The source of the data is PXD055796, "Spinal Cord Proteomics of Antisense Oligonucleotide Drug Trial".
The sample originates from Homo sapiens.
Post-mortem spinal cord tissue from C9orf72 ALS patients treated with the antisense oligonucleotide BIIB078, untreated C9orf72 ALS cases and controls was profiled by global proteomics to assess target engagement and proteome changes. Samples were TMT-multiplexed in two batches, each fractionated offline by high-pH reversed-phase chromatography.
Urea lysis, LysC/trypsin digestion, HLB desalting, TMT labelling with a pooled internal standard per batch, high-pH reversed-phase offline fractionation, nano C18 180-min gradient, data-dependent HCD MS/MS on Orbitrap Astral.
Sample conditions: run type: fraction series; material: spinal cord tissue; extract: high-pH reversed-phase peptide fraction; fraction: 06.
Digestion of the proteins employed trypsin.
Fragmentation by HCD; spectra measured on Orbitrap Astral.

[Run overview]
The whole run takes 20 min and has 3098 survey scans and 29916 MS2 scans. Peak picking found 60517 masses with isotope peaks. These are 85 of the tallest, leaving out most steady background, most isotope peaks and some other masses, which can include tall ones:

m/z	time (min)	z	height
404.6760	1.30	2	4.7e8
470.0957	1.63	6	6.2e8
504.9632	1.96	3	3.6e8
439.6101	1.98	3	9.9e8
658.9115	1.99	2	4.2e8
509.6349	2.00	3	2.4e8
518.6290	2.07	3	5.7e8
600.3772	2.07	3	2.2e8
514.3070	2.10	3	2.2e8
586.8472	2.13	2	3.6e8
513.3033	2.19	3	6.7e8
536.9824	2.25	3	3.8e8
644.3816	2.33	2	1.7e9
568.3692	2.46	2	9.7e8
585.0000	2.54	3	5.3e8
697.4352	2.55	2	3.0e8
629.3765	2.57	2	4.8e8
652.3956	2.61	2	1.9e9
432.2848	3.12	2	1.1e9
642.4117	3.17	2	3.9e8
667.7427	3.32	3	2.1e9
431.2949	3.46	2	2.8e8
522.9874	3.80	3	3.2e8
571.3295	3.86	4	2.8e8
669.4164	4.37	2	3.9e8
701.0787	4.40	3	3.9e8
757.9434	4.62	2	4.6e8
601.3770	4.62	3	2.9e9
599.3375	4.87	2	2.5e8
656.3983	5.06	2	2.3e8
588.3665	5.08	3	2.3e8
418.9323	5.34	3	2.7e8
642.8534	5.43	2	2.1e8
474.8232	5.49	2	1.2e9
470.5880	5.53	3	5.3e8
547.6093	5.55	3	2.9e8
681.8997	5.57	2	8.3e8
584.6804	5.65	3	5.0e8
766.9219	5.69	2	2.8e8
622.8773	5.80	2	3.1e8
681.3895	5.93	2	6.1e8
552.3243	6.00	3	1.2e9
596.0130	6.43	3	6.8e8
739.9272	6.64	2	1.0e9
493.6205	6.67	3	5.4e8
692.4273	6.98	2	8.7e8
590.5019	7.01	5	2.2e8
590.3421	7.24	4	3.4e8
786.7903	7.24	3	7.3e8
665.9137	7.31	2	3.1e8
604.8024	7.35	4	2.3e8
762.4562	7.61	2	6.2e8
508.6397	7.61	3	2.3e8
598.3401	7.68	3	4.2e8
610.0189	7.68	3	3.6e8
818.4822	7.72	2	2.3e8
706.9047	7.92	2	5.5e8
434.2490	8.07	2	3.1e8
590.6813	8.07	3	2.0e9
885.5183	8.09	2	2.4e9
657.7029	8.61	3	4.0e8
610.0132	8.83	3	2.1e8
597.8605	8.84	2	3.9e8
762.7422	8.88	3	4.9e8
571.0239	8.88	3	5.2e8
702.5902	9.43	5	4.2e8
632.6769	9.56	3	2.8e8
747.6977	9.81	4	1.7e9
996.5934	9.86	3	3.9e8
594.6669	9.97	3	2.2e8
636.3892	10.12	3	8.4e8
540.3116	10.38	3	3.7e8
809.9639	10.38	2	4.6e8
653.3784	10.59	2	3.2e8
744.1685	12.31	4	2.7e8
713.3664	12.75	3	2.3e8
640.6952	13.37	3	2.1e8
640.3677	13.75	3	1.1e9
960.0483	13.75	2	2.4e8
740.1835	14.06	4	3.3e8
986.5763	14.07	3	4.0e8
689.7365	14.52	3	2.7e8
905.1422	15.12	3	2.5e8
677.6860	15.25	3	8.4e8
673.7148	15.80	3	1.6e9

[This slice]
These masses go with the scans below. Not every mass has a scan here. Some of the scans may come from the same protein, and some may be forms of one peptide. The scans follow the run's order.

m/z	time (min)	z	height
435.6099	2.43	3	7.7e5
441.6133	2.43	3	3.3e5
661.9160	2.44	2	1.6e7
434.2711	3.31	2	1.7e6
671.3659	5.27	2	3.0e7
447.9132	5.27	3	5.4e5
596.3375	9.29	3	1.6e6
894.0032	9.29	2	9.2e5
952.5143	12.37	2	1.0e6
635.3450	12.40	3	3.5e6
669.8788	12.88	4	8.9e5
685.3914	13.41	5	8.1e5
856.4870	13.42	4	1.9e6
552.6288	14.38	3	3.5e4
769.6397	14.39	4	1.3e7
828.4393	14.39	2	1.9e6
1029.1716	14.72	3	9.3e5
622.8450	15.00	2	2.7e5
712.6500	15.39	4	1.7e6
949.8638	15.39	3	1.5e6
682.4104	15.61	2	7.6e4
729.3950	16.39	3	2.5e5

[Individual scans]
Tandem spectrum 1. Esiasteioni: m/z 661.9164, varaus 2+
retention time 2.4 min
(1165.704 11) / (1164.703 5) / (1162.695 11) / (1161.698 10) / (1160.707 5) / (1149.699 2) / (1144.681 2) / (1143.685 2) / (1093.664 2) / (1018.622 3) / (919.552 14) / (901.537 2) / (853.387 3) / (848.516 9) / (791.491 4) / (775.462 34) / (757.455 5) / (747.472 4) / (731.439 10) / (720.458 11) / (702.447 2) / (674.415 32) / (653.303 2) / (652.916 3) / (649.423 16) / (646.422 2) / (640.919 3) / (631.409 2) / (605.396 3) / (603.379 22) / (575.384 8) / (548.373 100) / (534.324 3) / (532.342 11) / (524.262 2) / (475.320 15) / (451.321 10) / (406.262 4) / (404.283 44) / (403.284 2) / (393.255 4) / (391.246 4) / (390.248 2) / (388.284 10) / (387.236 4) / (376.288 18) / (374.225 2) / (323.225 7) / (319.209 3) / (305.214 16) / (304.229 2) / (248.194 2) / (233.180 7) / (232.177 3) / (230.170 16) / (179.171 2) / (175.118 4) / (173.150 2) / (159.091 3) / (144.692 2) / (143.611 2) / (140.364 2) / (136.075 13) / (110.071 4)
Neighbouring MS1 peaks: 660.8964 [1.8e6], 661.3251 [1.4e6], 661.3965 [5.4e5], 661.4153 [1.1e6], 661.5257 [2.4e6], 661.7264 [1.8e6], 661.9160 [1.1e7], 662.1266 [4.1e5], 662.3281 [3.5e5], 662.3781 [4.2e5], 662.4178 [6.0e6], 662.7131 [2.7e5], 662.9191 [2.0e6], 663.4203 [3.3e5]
Likeliest peptide: (+304.21)-VAGAATPK(+304.21) - 0.99
What each peak is: 305.214 intact tag | 376.288 a1 | 404.283 b1 | 451.321 y1 | 475.320 b2 | 532.342 b3 | 548.373 y2 | 575.384 a4 | 603.379 b4 | 631.409 y3-H2O | 646.422 a5 | 649.423 y3 | 652.916 p-H2O 2+ | 674.415 b5 | 702.447 y4-H2O | 720.458 y4 | 747.472 a6 | 757.455 b6-H2O | 775.462 b6 | 791.491 y5 | 848.516 y6 | 901.537 y7-H2O | 919.552 y7

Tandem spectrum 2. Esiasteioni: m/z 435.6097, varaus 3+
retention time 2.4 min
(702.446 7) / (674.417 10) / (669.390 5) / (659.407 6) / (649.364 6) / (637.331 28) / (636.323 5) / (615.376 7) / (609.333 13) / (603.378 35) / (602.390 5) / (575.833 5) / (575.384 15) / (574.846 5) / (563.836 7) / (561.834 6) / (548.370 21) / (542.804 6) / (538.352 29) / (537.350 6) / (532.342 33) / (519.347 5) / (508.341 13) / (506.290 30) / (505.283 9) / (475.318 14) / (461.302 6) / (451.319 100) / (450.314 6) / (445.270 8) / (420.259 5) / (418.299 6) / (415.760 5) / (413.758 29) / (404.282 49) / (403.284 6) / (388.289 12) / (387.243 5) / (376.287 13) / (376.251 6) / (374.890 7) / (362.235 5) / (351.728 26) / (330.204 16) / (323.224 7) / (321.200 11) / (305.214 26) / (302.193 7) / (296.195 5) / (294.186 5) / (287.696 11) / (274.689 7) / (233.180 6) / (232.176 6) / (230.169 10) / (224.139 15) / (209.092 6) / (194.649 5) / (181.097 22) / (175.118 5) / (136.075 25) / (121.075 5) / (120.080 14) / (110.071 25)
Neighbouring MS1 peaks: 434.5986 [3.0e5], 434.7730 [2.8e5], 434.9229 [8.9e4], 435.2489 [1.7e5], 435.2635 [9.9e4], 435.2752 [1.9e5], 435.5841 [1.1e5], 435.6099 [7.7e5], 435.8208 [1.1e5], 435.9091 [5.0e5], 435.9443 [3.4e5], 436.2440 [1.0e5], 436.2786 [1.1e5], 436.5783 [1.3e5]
Against scan 1, this peptide measures about 18.01 Da lighter. Shared peaks include that scan's b1, b2, b3, b4, b5, y1 and y2. Shifted by that mass: scan 1's y4 to 702.446.
Likeliest peptide: (+304.21)-VAGAAT(-18.01)PK(+304.21) - 0.90
What each peak is: 274.689 y2 2+ | 305.214 intact tag | 351.728 y4 2+ | 376.287 a1 | 387.243 y5 2+ | 404.282 b1 | 415.760 y6 2+ | 451.319 y1 | 475.318 b2 | 532.342 b3 | 548.370 y2 | 575.384 a4 | 603.378 b4 | 674.417 b5 | 702.446 y4

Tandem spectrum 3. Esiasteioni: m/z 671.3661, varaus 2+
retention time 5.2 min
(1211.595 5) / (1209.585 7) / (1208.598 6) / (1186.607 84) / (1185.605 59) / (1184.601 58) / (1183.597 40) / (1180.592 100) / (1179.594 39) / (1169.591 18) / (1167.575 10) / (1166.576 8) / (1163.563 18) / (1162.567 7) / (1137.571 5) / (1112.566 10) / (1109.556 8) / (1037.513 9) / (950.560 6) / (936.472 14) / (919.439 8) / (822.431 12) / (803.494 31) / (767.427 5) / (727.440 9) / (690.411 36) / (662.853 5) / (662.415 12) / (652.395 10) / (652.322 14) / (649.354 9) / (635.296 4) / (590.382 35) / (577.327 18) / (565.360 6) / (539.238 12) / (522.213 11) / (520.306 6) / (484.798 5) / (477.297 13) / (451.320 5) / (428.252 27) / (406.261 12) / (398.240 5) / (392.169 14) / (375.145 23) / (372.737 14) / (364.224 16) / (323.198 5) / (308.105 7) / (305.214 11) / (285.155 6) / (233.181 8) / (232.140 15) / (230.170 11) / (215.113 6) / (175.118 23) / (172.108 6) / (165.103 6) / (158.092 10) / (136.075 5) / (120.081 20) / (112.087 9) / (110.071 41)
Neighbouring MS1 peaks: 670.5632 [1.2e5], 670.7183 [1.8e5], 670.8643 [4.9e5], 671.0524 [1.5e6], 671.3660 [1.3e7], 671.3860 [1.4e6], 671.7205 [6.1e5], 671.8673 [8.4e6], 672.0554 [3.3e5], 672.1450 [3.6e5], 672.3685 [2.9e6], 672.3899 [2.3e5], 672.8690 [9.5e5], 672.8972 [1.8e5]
Likeliest peptide: (+304.21)-TNGILFC(+57.02)GR - 0.99
What each peak is: 112.087 imm R-NH3 | 120.081 imm F | 158.092 y1-NH3 | 175.118 y1 | 215.113 y2-NH3 | 232.140 y2 | 285.155 internal NGI | 305.214 intact tag | 375.145 y3-NH3 | 392.169 y3 | 398.240 internal NGIL | 406.261 b1 | 520.306 b2 | 522.213 y4-NH3 | 539.238 y4 | 577.327 b3 | 635.296 y5-NH3 | 652.322 y5 | 662.415 a4 | 662.853 p-NH3 2+ | 690.411 b4 | 803.494 b5 | 822.431 y7 | 919.439 y8-NH3 | 936.472 y8 | 950.560 b6

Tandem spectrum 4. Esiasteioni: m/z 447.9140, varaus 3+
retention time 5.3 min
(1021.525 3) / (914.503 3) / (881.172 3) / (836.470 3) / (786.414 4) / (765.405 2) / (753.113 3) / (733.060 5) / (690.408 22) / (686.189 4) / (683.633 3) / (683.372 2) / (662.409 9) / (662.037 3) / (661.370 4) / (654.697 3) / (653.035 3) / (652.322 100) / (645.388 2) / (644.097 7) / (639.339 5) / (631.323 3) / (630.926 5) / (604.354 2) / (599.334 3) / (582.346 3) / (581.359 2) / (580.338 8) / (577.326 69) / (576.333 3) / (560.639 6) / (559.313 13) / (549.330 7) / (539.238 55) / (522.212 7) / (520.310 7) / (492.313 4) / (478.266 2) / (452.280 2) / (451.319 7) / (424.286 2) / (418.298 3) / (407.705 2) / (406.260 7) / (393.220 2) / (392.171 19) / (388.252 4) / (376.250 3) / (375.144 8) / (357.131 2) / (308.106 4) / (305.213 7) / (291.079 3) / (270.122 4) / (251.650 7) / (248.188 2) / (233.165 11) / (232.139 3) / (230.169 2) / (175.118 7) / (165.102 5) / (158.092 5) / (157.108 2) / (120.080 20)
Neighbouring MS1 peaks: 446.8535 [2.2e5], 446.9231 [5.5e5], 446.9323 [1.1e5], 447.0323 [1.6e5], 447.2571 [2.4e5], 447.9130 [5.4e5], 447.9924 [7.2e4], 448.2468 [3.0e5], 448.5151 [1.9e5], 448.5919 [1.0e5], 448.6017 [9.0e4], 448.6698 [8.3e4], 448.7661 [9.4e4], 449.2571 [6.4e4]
Same neutral mass as scan 3, at another charge and at about the same time. Recurring here: that scan's b1, b3, b4, y1, y2, y3, y4 and y5.
Likeliest peptide: (+304.21)-TNGILFC(+57.02)GR - 0.90 or (+304.21)-ANSILFC(+57.02)GR - 0.05
Different peptides fit this precursor.
What each peak is, taking the likeliest candidate: 120.080 imm F | 157.108 y1-H2O | 158.092 y1-NH3 | 175.118 y1 | 232.139 y2 | 270.122 y4 2+ | 305.213 intact tag | 308.106 internal FC(+57.02) | 375.144 y3-NH3 | 392.171 y3 | 406.260 b1 | 492.313 a2 | 522.212 y4-NH3 | 539.238 y4 | 549.330 a3 | 559.313 b3-H2O | 577.326 b3 | 652.322 y5 | 662.409 a4 | 690.408 b4 | 765.405 y6

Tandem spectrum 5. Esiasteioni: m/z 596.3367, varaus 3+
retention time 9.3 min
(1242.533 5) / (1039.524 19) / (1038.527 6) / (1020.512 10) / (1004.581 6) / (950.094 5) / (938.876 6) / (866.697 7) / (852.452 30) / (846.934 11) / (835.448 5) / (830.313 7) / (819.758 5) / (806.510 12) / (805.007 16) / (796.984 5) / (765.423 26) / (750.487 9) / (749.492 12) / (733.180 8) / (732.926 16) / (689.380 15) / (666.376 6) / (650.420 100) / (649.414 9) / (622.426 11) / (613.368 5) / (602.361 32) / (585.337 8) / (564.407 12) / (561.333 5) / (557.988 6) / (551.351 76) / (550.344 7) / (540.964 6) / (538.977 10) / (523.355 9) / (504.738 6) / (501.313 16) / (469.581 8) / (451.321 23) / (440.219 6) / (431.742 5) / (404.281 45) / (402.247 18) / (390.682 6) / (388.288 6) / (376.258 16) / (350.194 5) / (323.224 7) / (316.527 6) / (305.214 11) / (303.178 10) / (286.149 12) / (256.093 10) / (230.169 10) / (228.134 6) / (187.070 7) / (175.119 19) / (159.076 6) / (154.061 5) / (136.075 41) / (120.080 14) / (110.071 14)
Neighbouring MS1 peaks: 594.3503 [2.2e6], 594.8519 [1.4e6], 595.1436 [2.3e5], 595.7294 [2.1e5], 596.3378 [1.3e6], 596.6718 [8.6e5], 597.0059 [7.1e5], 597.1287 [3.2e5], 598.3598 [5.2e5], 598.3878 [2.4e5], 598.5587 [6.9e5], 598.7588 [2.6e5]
Likeliest peptide: (+304.21)-VFVVGESYTVVQR - 0.99
What each peak is: 120.080 imm F | 136.075 imm Y | 159.076 internal GE-CO | 175.119 y1 | 187.070 internal GE | 228.134 internal VQ | 286.149 y2-NH3 | 303.178 y2 | 305.214 intact tag | 402.247 y3 | 404.281 b1 | 501.313 y4 | 523.355 a2 | 551.351 b2 | 585.337 y5-NH3 | 602.361 y5 | 622.426 a3 | 650.420 b3 | 749.492 b4 | 765.423 y6 | 806.510 b5 | 852.452 y7 | 1004.581 b7-H2O | 1020.512 y9-H2O | 1038.527 y9

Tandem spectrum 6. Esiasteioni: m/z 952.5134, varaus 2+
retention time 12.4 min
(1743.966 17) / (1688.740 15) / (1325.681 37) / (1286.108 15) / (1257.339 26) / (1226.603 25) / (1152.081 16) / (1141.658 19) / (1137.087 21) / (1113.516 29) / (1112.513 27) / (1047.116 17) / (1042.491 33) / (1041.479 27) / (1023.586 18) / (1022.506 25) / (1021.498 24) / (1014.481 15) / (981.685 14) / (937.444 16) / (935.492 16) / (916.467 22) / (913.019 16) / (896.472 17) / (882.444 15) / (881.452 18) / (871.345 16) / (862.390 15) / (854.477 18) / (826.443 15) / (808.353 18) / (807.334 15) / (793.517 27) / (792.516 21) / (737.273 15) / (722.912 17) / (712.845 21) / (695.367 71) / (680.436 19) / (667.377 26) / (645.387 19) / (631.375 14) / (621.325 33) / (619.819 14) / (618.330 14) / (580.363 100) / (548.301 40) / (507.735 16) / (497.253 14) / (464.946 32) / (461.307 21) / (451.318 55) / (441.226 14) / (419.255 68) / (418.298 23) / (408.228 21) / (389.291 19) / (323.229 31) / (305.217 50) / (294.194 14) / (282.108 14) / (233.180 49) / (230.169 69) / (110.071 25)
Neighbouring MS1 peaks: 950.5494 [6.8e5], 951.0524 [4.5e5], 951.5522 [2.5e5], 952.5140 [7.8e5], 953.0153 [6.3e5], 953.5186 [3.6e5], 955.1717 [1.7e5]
Likeliest peptide: (+304.21)-NEFWC(+57.02)ALVEK(+304.21) - 0.99
What each peak is: 305.217 intact tag | 419.255 b1 | 451.318 y1 | 548.301 b2 | 580.363 y2 | 667.377 a3 | 695.367 b3 | 792.516 y4 | 881.452 b4 | 1023.586 y6 | 1041.479 b5 | 1042.491 b5 isotope | 1112.513 b6 | 1113.516 b6 isotope

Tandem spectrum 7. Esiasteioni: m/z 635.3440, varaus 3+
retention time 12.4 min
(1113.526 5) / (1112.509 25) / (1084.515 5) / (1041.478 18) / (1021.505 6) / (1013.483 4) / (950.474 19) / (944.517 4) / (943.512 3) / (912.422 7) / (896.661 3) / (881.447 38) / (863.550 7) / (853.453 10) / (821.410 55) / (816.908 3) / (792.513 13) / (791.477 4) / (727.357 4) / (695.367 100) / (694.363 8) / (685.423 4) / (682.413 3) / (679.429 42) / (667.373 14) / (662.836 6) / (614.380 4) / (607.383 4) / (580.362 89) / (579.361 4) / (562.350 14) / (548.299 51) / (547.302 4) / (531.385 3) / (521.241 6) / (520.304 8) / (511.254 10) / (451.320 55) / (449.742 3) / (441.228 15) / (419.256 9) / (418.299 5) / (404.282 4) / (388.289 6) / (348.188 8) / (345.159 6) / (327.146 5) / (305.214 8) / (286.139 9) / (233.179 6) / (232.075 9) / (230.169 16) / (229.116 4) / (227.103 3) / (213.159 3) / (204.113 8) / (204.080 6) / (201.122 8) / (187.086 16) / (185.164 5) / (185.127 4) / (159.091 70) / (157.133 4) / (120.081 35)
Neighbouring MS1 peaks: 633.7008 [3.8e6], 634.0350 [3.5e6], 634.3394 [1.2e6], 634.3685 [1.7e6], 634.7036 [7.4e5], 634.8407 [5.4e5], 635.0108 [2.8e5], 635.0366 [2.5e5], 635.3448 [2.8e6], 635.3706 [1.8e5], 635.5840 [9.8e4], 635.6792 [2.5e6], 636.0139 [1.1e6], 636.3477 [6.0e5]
The same neutral mass as scan 6, at another charge and at about the same time. Shared peaks include scan 6's b2, b3, b4, b5, b6, y1, y2 and y4.
Likeliest peptide: (+304.21)-NEFWC(+57.02)ALVEK(+304.21) - 0.99
What each peak is: 120.081 imm F | 157.133 internal AL-CO | 159.091 imm W | 185.127 internal AL | 185.164 internal LV-CO | 201.122 internal VE-CO | 204.080 internal C(+57.02)A-CO | 213.159 internal LV | 229.116 internal VE | 232.075 internal C(+57.02)A | 305.214 intact tag | 345.159 internal C(+57.02)AL | 419.256 b1 | 451.320 y1 | 520.304 a2 | 548.299 b2 | 562.350 y2-H2O | 580.362 y2 | 667.373 a3 | 679.429 y3 | 695.367 b3 | 792.513 y4 | 853.453 a4 | 863.550 y5 | 881.447 b4 | 1013.483 a5 | 1041.478 b5 | 1084.515 a6 | 1112.509 b6

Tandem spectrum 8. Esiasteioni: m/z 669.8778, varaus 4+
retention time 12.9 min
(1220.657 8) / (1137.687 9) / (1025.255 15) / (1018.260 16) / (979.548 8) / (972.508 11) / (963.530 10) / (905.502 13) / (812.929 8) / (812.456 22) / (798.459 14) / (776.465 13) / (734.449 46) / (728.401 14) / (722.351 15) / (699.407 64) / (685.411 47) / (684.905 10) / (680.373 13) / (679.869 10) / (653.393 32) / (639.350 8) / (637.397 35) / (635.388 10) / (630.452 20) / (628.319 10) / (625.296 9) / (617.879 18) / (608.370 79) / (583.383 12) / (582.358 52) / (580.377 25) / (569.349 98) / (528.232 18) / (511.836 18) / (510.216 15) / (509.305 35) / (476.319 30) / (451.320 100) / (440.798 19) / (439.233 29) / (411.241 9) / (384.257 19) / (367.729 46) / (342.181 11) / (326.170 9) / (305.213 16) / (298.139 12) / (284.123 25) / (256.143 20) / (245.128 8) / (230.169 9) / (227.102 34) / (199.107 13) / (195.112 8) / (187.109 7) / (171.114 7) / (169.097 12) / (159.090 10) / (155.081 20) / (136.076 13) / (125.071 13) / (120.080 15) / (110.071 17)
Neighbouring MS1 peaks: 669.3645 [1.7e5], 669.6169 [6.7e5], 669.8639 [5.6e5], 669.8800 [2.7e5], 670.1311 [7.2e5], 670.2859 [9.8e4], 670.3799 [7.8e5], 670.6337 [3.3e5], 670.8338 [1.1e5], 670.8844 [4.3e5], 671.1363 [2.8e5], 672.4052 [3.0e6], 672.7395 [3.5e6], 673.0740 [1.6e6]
Likeliest peptide: (+304.21)-VLLHLAADPYPEVSDVAMK(+304.21) - 0.99
What each peak is: 110.071 imm H | 136.076 imm Y | 284.123 internal ADP | 305.213 intact tag | 326.170 internal PEV | 384.257 b4 2+ | 440.798 b5 2+ | 451.320 y1 | 476.319 b6 2+ | 511.836 b7 2+ | 528.232 internal PEVSD | 569.349 b8 2+ | 582.358 y2 | 617.879 b9 2+ | 630.452 b3 | 635.388 y3-H2O | 653.393 y3 | 699.407 b10 2+ | 734.449 y4-H2O | 812.456 b12 2+ | 905.502 b14 2+ | 1137.687 b8

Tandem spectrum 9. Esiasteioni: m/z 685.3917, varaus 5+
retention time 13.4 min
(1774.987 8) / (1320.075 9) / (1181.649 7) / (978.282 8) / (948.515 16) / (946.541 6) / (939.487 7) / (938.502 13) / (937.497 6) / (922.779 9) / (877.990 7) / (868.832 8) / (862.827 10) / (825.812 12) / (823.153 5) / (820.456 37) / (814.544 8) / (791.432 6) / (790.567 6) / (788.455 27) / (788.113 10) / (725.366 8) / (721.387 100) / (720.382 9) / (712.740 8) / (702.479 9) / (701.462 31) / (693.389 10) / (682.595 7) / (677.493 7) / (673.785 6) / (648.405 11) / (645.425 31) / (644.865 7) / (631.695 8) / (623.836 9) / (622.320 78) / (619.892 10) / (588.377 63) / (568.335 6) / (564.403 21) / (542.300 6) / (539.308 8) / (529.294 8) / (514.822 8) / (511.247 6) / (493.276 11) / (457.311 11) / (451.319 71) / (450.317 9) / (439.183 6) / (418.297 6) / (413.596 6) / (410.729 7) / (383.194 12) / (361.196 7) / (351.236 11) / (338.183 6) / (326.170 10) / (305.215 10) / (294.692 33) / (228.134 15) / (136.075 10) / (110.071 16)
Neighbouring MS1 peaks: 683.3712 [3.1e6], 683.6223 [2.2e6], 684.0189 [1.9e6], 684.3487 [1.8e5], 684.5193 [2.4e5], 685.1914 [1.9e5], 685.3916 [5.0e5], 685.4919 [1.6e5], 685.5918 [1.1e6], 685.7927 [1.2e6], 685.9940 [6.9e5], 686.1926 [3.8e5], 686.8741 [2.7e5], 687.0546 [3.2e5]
Likeliest peptide: (+304.21)-GMEVVQLNLSRPIEEQGPLDVIIHK(+304.21) - 0.99
What each peak is: 110.071 imm H | 228.134 internal VQ | 294.692 y2 2+ | 305.215 intact tag | 326.170 internal PLD | 351.236 y3 2+ | 383.194 internal GPLD | 413.596 y8 3+ | 451.319 y1 | 457.311 y5 2+ | 493.276 b2 | 514.822 y6 2+ | 588.377 y2 | 619.892 y8 2+ | 622.320 b3 | 648.405 y9 2+ | 693.389 a4 | 701.462 y3 | 721.387 b4 | 788.113 y18 3+ | 814.544 y4 | 820.456 b5 | 825.812 y19 3+ | 946.541 y14 2+ | 948.515 b6

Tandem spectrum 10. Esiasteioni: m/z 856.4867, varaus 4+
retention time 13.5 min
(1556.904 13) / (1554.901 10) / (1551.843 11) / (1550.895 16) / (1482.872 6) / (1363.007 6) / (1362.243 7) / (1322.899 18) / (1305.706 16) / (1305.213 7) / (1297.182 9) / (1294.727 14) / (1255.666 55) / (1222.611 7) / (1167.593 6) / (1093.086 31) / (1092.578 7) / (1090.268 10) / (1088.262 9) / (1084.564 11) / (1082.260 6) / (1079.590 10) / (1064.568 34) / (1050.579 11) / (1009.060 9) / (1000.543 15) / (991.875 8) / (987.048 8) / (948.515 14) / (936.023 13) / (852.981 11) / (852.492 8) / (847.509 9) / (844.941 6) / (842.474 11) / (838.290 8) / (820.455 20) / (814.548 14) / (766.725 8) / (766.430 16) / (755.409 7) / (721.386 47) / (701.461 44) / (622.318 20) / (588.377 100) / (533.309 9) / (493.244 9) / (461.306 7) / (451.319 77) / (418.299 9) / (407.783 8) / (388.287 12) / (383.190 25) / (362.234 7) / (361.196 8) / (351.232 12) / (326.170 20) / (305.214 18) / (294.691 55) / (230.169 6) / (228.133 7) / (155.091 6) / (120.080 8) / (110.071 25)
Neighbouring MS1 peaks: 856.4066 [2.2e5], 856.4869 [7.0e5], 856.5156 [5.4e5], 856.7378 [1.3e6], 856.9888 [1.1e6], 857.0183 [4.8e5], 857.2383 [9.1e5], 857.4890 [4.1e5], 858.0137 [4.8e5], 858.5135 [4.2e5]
The same neutral mass as scan 9, in a different charge state and at about the same time. The peaks in common include that scan's b5, b6, y1, y2, y2 2+, y3, y3 2+ and y4.
Likeliest peptide: (+304.21)-GMEVVQLNLSRPIEEQGPLDVIIHK(+304.21) - 0.99
What each peak is: 110.071 imm H | 228.133 internal VQ | 294.691 y2 2+ | 305.214 y5 3+ | 326.170 internal PLD | 351.232 y3 2+ | 362.234 b1 | 383.190 internal GPLD | 407.783 y4 2+ | 451.319 y1 | 588.377 y2 | 622.318 b3 | 701.461 y3 | 721.386 b4 | 766.430 b11 2+ | 814.548 y4 | 820.455 b5 | 936.023 b14 2+ | 948.515 b6 | 1000.543 b15 2+ | 1064.568 b16 2+ | 1084.564 b17-NH3 2+ | 1093.086 b17 2+ | 1255.666 b20 2+ | 1305.213 b21 2+ | 1305.706 b21 2+ isotope

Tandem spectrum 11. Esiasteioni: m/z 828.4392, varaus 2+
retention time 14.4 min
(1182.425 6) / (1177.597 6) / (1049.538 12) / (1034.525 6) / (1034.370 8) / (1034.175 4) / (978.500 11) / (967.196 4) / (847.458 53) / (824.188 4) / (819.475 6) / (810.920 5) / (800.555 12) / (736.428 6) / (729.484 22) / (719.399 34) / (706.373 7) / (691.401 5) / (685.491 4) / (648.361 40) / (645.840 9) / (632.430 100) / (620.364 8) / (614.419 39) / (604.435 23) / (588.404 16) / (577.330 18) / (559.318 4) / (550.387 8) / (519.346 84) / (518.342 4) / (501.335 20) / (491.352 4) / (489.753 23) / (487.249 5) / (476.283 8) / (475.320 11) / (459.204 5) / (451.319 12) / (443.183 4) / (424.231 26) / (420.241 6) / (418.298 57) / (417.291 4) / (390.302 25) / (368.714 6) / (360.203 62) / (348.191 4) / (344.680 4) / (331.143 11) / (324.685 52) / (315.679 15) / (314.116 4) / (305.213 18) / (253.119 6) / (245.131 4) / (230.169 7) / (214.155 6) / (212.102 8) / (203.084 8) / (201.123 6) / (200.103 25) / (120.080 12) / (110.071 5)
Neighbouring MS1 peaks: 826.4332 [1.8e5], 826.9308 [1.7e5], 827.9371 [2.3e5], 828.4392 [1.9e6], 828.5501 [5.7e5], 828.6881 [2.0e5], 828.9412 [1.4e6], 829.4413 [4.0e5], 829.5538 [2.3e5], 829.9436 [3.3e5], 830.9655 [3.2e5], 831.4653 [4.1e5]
Likeliest peptide: (+304.21)-GNTAAQMAQILSF - 0.99
What each peak is: 120.080 imm F | 253.119 y2 | 305.213 intact tag | 331.143 internal AQM | 348.191 y3-H2O | 459.204 internal QMAQ | 476.283 b2 | 559.318 b3-H2O | 577.330 b3 | 648.361 b4 | 719.399 b5 | 847.458 b6 | 978.500 b7 | 1049.538 b8 | 1177.597 b9

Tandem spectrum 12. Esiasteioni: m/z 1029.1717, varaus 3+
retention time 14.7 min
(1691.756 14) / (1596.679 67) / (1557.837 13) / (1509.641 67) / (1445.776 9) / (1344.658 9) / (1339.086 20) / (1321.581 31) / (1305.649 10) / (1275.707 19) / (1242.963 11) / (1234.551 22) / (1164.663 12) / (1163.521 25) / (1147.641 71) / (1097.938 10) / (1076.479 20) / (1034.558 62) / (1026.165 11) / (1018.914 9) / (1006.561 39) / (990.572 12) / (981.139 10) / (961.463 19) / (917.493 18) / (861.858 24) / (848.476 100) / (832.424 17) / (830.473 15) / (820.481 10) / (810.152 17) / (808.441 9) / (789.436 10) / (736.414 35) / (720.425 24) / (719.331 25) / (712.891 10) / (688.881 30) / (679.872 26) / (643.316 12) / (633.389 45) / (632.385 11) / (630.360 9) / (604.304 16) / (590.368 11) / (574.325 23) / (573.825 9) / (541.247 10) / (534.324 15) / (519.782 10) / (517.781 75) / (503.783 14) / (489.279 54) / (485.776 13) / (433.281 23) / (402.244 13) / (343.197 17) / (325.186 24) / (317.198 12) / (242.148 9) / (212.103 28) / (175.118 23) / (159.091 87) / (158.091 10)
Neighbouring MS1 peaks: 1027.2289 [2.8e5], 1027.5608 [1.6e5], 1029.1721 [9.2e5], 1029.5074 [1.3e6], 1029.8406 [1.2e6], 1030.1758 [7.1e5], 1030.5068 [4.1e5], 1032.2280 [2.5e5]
Likeliest peptide: (+304.21)-QTVSQWLQTLSGMSASDELDDSQVR - 0.99
What each peak is: 158.091 y1-NH3 | 159.091 imm W | 175.118 y1 | 242.148 internal LQ | 325.186 internal LQT-H2O | 343.197 internal LQT | 402.244 y3 | 433.281 b1 | 489.279 y4 | 534.324 b2 | 604.304 y5 | 633.389 b3 | 719.331 y6 | 720.425 b4 | 820.481 a5 | 830.473 b5-H2O | 832.424 y7 | 848.476 b5 | 961.463 y8 | 1006.561 a6 | 1034.558 b6 | 1076.479 y9 | 1147.641 b7 | 1163.521 y10 | 1234.551 y11 | 1275.707 b8 | 1321.581 y12 | 1509.641 y14 | 1596.679 y15 | 1691.756 y16-H2O

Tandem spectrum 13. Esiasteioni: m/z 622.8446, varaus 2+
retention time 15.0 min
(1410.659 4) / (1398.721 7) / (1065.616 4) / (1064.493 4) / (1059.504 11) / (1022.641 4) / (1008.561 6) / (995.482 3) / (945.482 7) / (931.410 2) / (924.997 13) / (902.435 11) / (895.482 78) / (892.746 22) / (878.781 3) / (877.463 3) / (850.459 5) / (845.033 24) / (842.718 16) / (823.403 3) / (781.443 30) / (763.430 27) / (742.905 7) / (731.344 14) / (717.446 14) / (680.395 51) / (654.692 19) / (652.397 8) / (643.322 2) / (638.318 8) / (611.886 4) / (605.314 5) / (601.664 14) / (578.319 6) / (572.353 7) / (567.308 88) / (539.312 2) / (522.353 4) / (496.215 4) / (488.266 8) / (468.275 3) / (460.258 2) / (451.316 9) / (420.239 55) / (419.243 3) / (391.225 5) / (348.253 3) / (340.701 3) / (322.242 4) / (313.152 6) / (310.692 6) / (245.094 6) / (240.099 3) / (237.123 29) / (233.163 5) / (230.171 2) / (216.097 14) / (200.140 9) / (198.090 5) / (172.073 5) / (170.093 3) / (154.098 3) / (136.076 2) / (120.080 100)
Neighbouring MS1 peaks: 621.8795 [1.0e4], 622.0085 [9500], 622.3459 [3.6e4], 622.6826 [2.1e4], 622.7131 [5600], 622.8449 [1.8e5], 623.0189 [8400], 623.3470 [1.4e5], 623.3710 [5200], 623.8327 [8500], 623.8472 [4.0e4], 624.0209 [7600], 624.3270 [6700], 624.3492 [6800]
Likeliest peptide: (+304.21)-DFITNIFA - 0.98
What each peak is: 120.080 imm F | 216.097 internal TN | 237.123 y2 | 420.239 b1 | 539.312 a2 | 567.308 b2 | 652.397 a3 | 680.395 b3 | 763.430 b4-H2O | 781.443 b4 | 877.463 b5-H2O | 895.482 b5 | 1008.561 b6

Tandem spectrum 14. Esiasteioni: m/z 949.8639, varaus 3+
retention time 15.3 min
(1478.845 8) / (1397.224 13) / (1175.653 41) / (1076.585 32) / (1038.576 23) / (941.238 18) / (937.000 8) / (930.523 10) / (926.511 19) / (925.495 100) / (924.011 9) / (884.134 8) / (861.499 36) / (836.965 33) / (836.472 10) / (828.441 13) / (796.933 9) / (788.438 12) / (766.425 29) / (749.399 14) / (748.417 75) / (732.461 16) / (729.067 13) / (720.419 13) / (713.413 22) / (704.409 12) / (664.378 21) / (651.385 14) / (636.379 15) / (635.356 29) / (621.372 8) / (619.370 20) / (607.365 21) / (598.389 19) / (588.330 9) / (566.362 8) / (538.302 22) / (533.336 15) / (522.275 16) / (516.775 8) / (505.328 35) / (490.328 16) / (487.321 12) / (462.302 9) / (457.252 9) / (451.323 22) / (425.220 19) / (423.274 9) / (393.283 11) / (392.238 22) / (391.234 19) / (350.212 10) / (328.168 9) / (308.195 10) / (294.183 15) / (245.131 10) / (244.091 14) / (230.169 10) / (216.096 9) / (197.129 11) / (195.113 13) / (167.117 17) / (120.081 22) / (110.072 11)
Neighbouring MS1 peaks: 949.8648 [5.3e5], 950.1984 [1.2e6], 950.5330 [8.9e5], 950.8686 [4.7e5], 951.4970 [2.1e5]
Likeliest peptide: (+304.21)-SINELSQVPPPVMLLPDDFK(+304.21) - 0.99
What each peak is: 120.081 imm F | 167.117 internal PP-CO | 195.113 internal PP | 197.129 internal VP | 216.096 internal SQ | 244.091 internal NE | 245.131 internal ML | 294.183 internal VPP | 328.168 internal PVM | 391.234 internal VPPP | 425.220 internal PPVM | 451.323 y1 | 487.321 b2-H2O | 505.328 b2 | 522.275 internal PPPVM | 538.302 internal PPVML | 598.389 y2 | 619.370 b3 | 635.356 internal PPPVML | 651.385 internal PPVMLL | 713.413 y3 | 720.419 a4 | 748.417 b4 | 788.438 y11 2+ | 828.441 y4 | 836.965 y12 2+ | 861.499 b5 | 925.495 y5 | 930.523 b6-H2O | 1038.576 y6 | 1076.585 b7 | 1175.653 b8

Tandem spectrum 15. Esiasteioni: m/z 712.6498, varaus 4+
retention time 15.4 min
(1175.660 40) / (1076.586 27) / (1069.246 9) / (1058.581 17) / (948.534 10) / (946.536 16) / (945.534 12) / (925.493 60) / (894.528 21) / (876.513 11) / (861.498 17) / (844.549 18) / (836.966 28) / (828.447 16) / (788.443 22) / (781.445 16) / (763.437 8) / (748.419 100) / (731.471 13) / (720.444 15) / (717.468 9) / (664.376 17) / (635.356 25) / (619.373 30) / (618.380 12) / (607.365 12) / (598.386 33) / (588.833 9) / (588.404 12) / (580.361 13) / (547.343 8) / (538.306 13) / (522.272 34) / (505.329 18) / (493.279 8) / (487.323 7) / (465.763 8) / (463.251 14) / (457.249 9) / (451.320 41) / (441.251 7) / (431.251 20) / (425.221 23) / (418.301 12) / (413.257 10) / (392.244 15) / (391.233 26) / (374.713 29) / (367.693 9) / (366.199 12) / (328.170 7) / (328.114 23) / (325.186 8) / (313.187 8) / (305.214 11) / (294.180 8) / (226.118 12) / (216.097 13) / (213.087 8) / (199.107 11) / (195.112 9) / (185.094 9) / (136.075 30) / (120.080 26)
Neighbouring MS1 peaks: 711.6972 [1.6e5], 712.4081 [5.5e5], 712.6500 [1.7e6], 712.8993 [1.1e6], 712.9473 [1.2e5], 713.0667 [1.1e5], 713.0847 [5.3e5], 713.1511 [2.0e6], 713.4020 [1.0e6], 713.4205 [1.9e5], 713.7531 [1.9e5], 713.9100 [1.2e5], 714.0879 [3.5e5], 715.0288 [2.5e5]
The same neutral mass as scan 14, in a different charge state and at about the same time. Shared peaks include scan 14's b7, b8, y1, y2, y4, y5, y11 2+ and y12 2+.
Likeliest peptide: (+304.21)-SINELSQVPPPVMLLPDDFK(+304.21) - 0.99
What each peak is: 120.080 imm F | 185.094 internal PD-CO | 195.112 internal PP | 213.087 internal PD | 216.097 internal SQ | 294.180 internal VPP | 305.214 intact tag | 325.186 internal QVP | 328.114 internal PDD | 328.170 internal PVM | 391.233 internal VPPP | 392.244 b1 | 425.221 internal PPVM | 441.251 internal PVML | 451.320 y1 | 463.251 y5 2+ | 487.323 b2-H2O | 505.329 b2 | 522.272 internal PPPVM | 538.306 internal PPVML | 598.386 y2 | 619.373 b3 | 635.356 internal PPPVML | 748.419 b4 | 788.443 y11 2+ | 828.447 y4 | 836.966 y12 2+ | 861.498 b5 | 925.493 y5 | 948.534 b6 | 1058.581 b7-H2O | 1076.586 b7 | 1175.660 b8

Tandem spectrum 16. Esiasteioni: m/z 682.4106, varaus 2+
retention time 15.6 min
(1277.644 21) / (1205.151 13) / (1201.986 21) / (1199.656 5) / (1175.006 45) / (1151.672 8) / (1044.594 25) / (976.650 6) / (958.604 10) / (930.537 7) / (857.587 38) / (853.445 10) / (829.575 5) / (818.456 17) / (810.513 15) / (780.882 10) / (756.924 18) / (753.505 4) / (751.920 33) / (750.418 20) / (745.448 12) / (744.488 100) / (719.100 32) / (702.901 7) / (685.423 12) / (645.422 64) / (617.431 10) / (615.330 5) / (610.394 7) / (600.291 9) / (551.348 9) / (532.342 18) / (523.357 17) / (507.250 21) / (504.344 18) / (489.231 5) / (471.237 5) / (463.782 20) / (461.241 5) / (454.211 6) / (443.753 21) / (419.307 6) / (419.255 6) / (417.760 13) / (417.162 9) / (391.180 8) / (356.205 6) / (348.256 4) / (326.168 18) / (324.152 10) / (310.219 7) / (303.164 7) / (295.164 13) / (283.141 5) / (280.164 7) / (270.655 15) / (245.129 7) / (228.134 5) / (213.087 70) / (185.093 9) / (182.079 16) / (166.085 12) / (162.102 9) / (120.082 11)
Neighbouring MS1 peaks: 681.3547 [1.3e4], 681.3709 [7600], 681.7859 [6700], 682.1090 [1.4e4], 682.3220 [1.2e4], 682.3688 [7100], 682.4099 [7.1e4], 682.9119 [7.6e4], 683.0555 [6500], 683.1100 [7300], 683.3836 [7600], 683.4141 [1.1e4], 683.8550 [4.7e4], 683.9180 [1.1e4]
Likeliest peptide: (+304.21)-NILVIPDLY - 0.99
What each peak is: 182.079 y1 | 295.164 y2 | 326.168 internal IPD | 419.255 b1 | 489.231 y4-H2O | 504.344 a2 | 507.250 y4 | 532.342 b2 | 617.431 a3 | 645.422 b3 | 744.488 b4 | 829.575 a5 | 857.587 b5

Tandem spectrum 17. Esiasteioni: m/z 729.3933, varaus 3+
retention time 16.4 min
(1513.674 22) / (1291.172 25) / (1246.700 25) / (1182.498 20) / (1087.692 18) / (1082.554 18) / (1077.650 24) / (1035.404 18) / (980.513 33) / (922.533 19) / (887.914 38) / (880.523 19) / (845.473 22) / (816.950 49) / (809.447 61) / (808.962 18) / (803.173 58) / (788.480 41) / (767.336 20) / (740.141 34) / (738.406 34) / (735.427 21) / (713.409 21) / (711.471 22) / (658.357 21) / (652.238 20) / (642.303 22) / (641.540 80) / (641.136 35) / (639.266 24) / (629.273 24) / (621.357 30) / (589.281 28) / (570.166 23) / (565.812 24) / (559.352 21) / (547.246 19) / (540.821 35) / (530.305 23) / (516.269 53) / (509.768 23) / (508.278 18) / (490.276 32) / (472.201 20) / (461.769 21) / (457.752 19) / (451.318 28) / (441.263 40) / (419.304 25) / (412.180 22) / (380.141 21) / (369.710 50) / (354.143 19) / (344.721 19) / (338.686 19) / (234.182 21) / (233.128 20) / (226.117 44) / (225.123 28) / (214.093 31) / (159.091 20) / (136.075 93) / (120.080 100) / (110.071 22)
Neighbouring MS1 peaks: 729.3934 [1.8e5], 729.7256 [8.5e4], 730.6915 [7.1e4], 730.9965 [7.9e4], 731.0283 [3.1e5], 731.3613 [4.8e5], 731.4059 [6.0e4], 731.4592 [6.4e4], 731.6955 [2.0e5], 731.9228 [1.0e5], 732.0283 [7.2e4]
Likeliest peptide: unassigned

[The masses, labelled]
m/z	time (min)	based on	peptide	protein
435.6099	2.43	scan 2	(+304.21)-VAGAAT(-18.01)PK(+304.21)	H1-3
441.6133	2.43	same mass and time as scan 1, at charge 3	(+304.21)-VAGAATPK(+304.21)	H1-3
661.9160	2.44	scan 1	(+304.21)-VAGAATPK(+304.21)	H1-3
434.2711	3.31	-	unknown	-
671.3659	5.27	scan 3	(+304.21)-TNGILFC(+57.02)GR	SERPINB6
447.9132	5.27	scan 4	(+304.21)-TNGILFC(+57.02)GR	SERPINB6
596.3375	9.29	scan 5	(+304.21)-VFVVGESYTVVQR	ITPK1
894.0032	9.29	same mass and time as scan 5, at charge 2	(+304.21)-VFVVGESYTVVQR	ITPK1
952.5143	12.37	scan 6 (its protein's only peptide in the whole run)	(+304.21)-NEFWC(+57.02)ALVEK(+304.21)	CAPN5 (rests on one peptide)
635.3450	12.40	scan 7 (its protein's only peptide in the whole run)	(+304.21)-NEFWC(+57.02)ALVEK(+304.21)	CAPN5 (rests on one peptide)
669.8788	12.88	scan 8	(+304.21)-VLLHLAADPYPEVSDVAMK(+304.21)	RPTOR
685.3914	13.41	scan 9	(+304.21)-GMEVVQLNLSRPIEEQGPLDVIIHK(+304.21)	ITPK1
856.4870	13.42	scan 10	(+304.21)-GMEVVQLNLSRPIEEQGPLDVIIHK(+304.21)	ITPK1
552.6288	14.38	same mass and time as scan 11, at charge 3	(+304.21)-GNTAAQMAQILSF	SERPINB6
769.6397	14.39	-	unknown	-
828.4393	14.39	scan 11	(+304.21)-GNTAAQMAQILSF	SERPINB6
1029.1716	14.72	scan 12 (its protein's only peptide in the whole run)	(+304.21)-QTVSQWLQTLSGMSASDELDDSQVR	VPS28 (rests on one peptide)
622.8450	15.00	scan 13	(+304.21)-DFITNIFA	PIP4K2C
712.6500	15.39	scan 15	(+304.21)-SINELSQVPPPVMLLPDDFK(+304.21)	PIP4K2C
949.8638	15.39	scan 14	(+304.21)-SINELSQVPPPVMLLPDDFK(+304.21)	PIP4K2C
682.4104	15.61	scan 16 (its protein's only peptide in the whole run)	(+304.21)-NILVIPDLY	GLUD2 (rests on one peptide)
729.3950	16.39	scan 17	unknown	-

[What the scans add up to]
- Scans 3, 4 and 11: 2 peptides of Serpin B6 (SERPINB6, P35237). These scans cover residues 47-59 and 364-372 of its 376 residues.
- Scans 5, 9 and 10: 2 peptides of Inositol-tetrakisphosphate 1-kinase (ITPK1, Q13572). These scans cover residues 35-59 and 200-212 of its 414 residues.
- Scans 13, 14 and 15: 2 peptides of Phosphatidylinositol 5-phosphate 4-kinase type-2 gamma (PIP4K2C, Q8TBX8). These scans cover residues 58-77 and 414-421 of its 421 residues.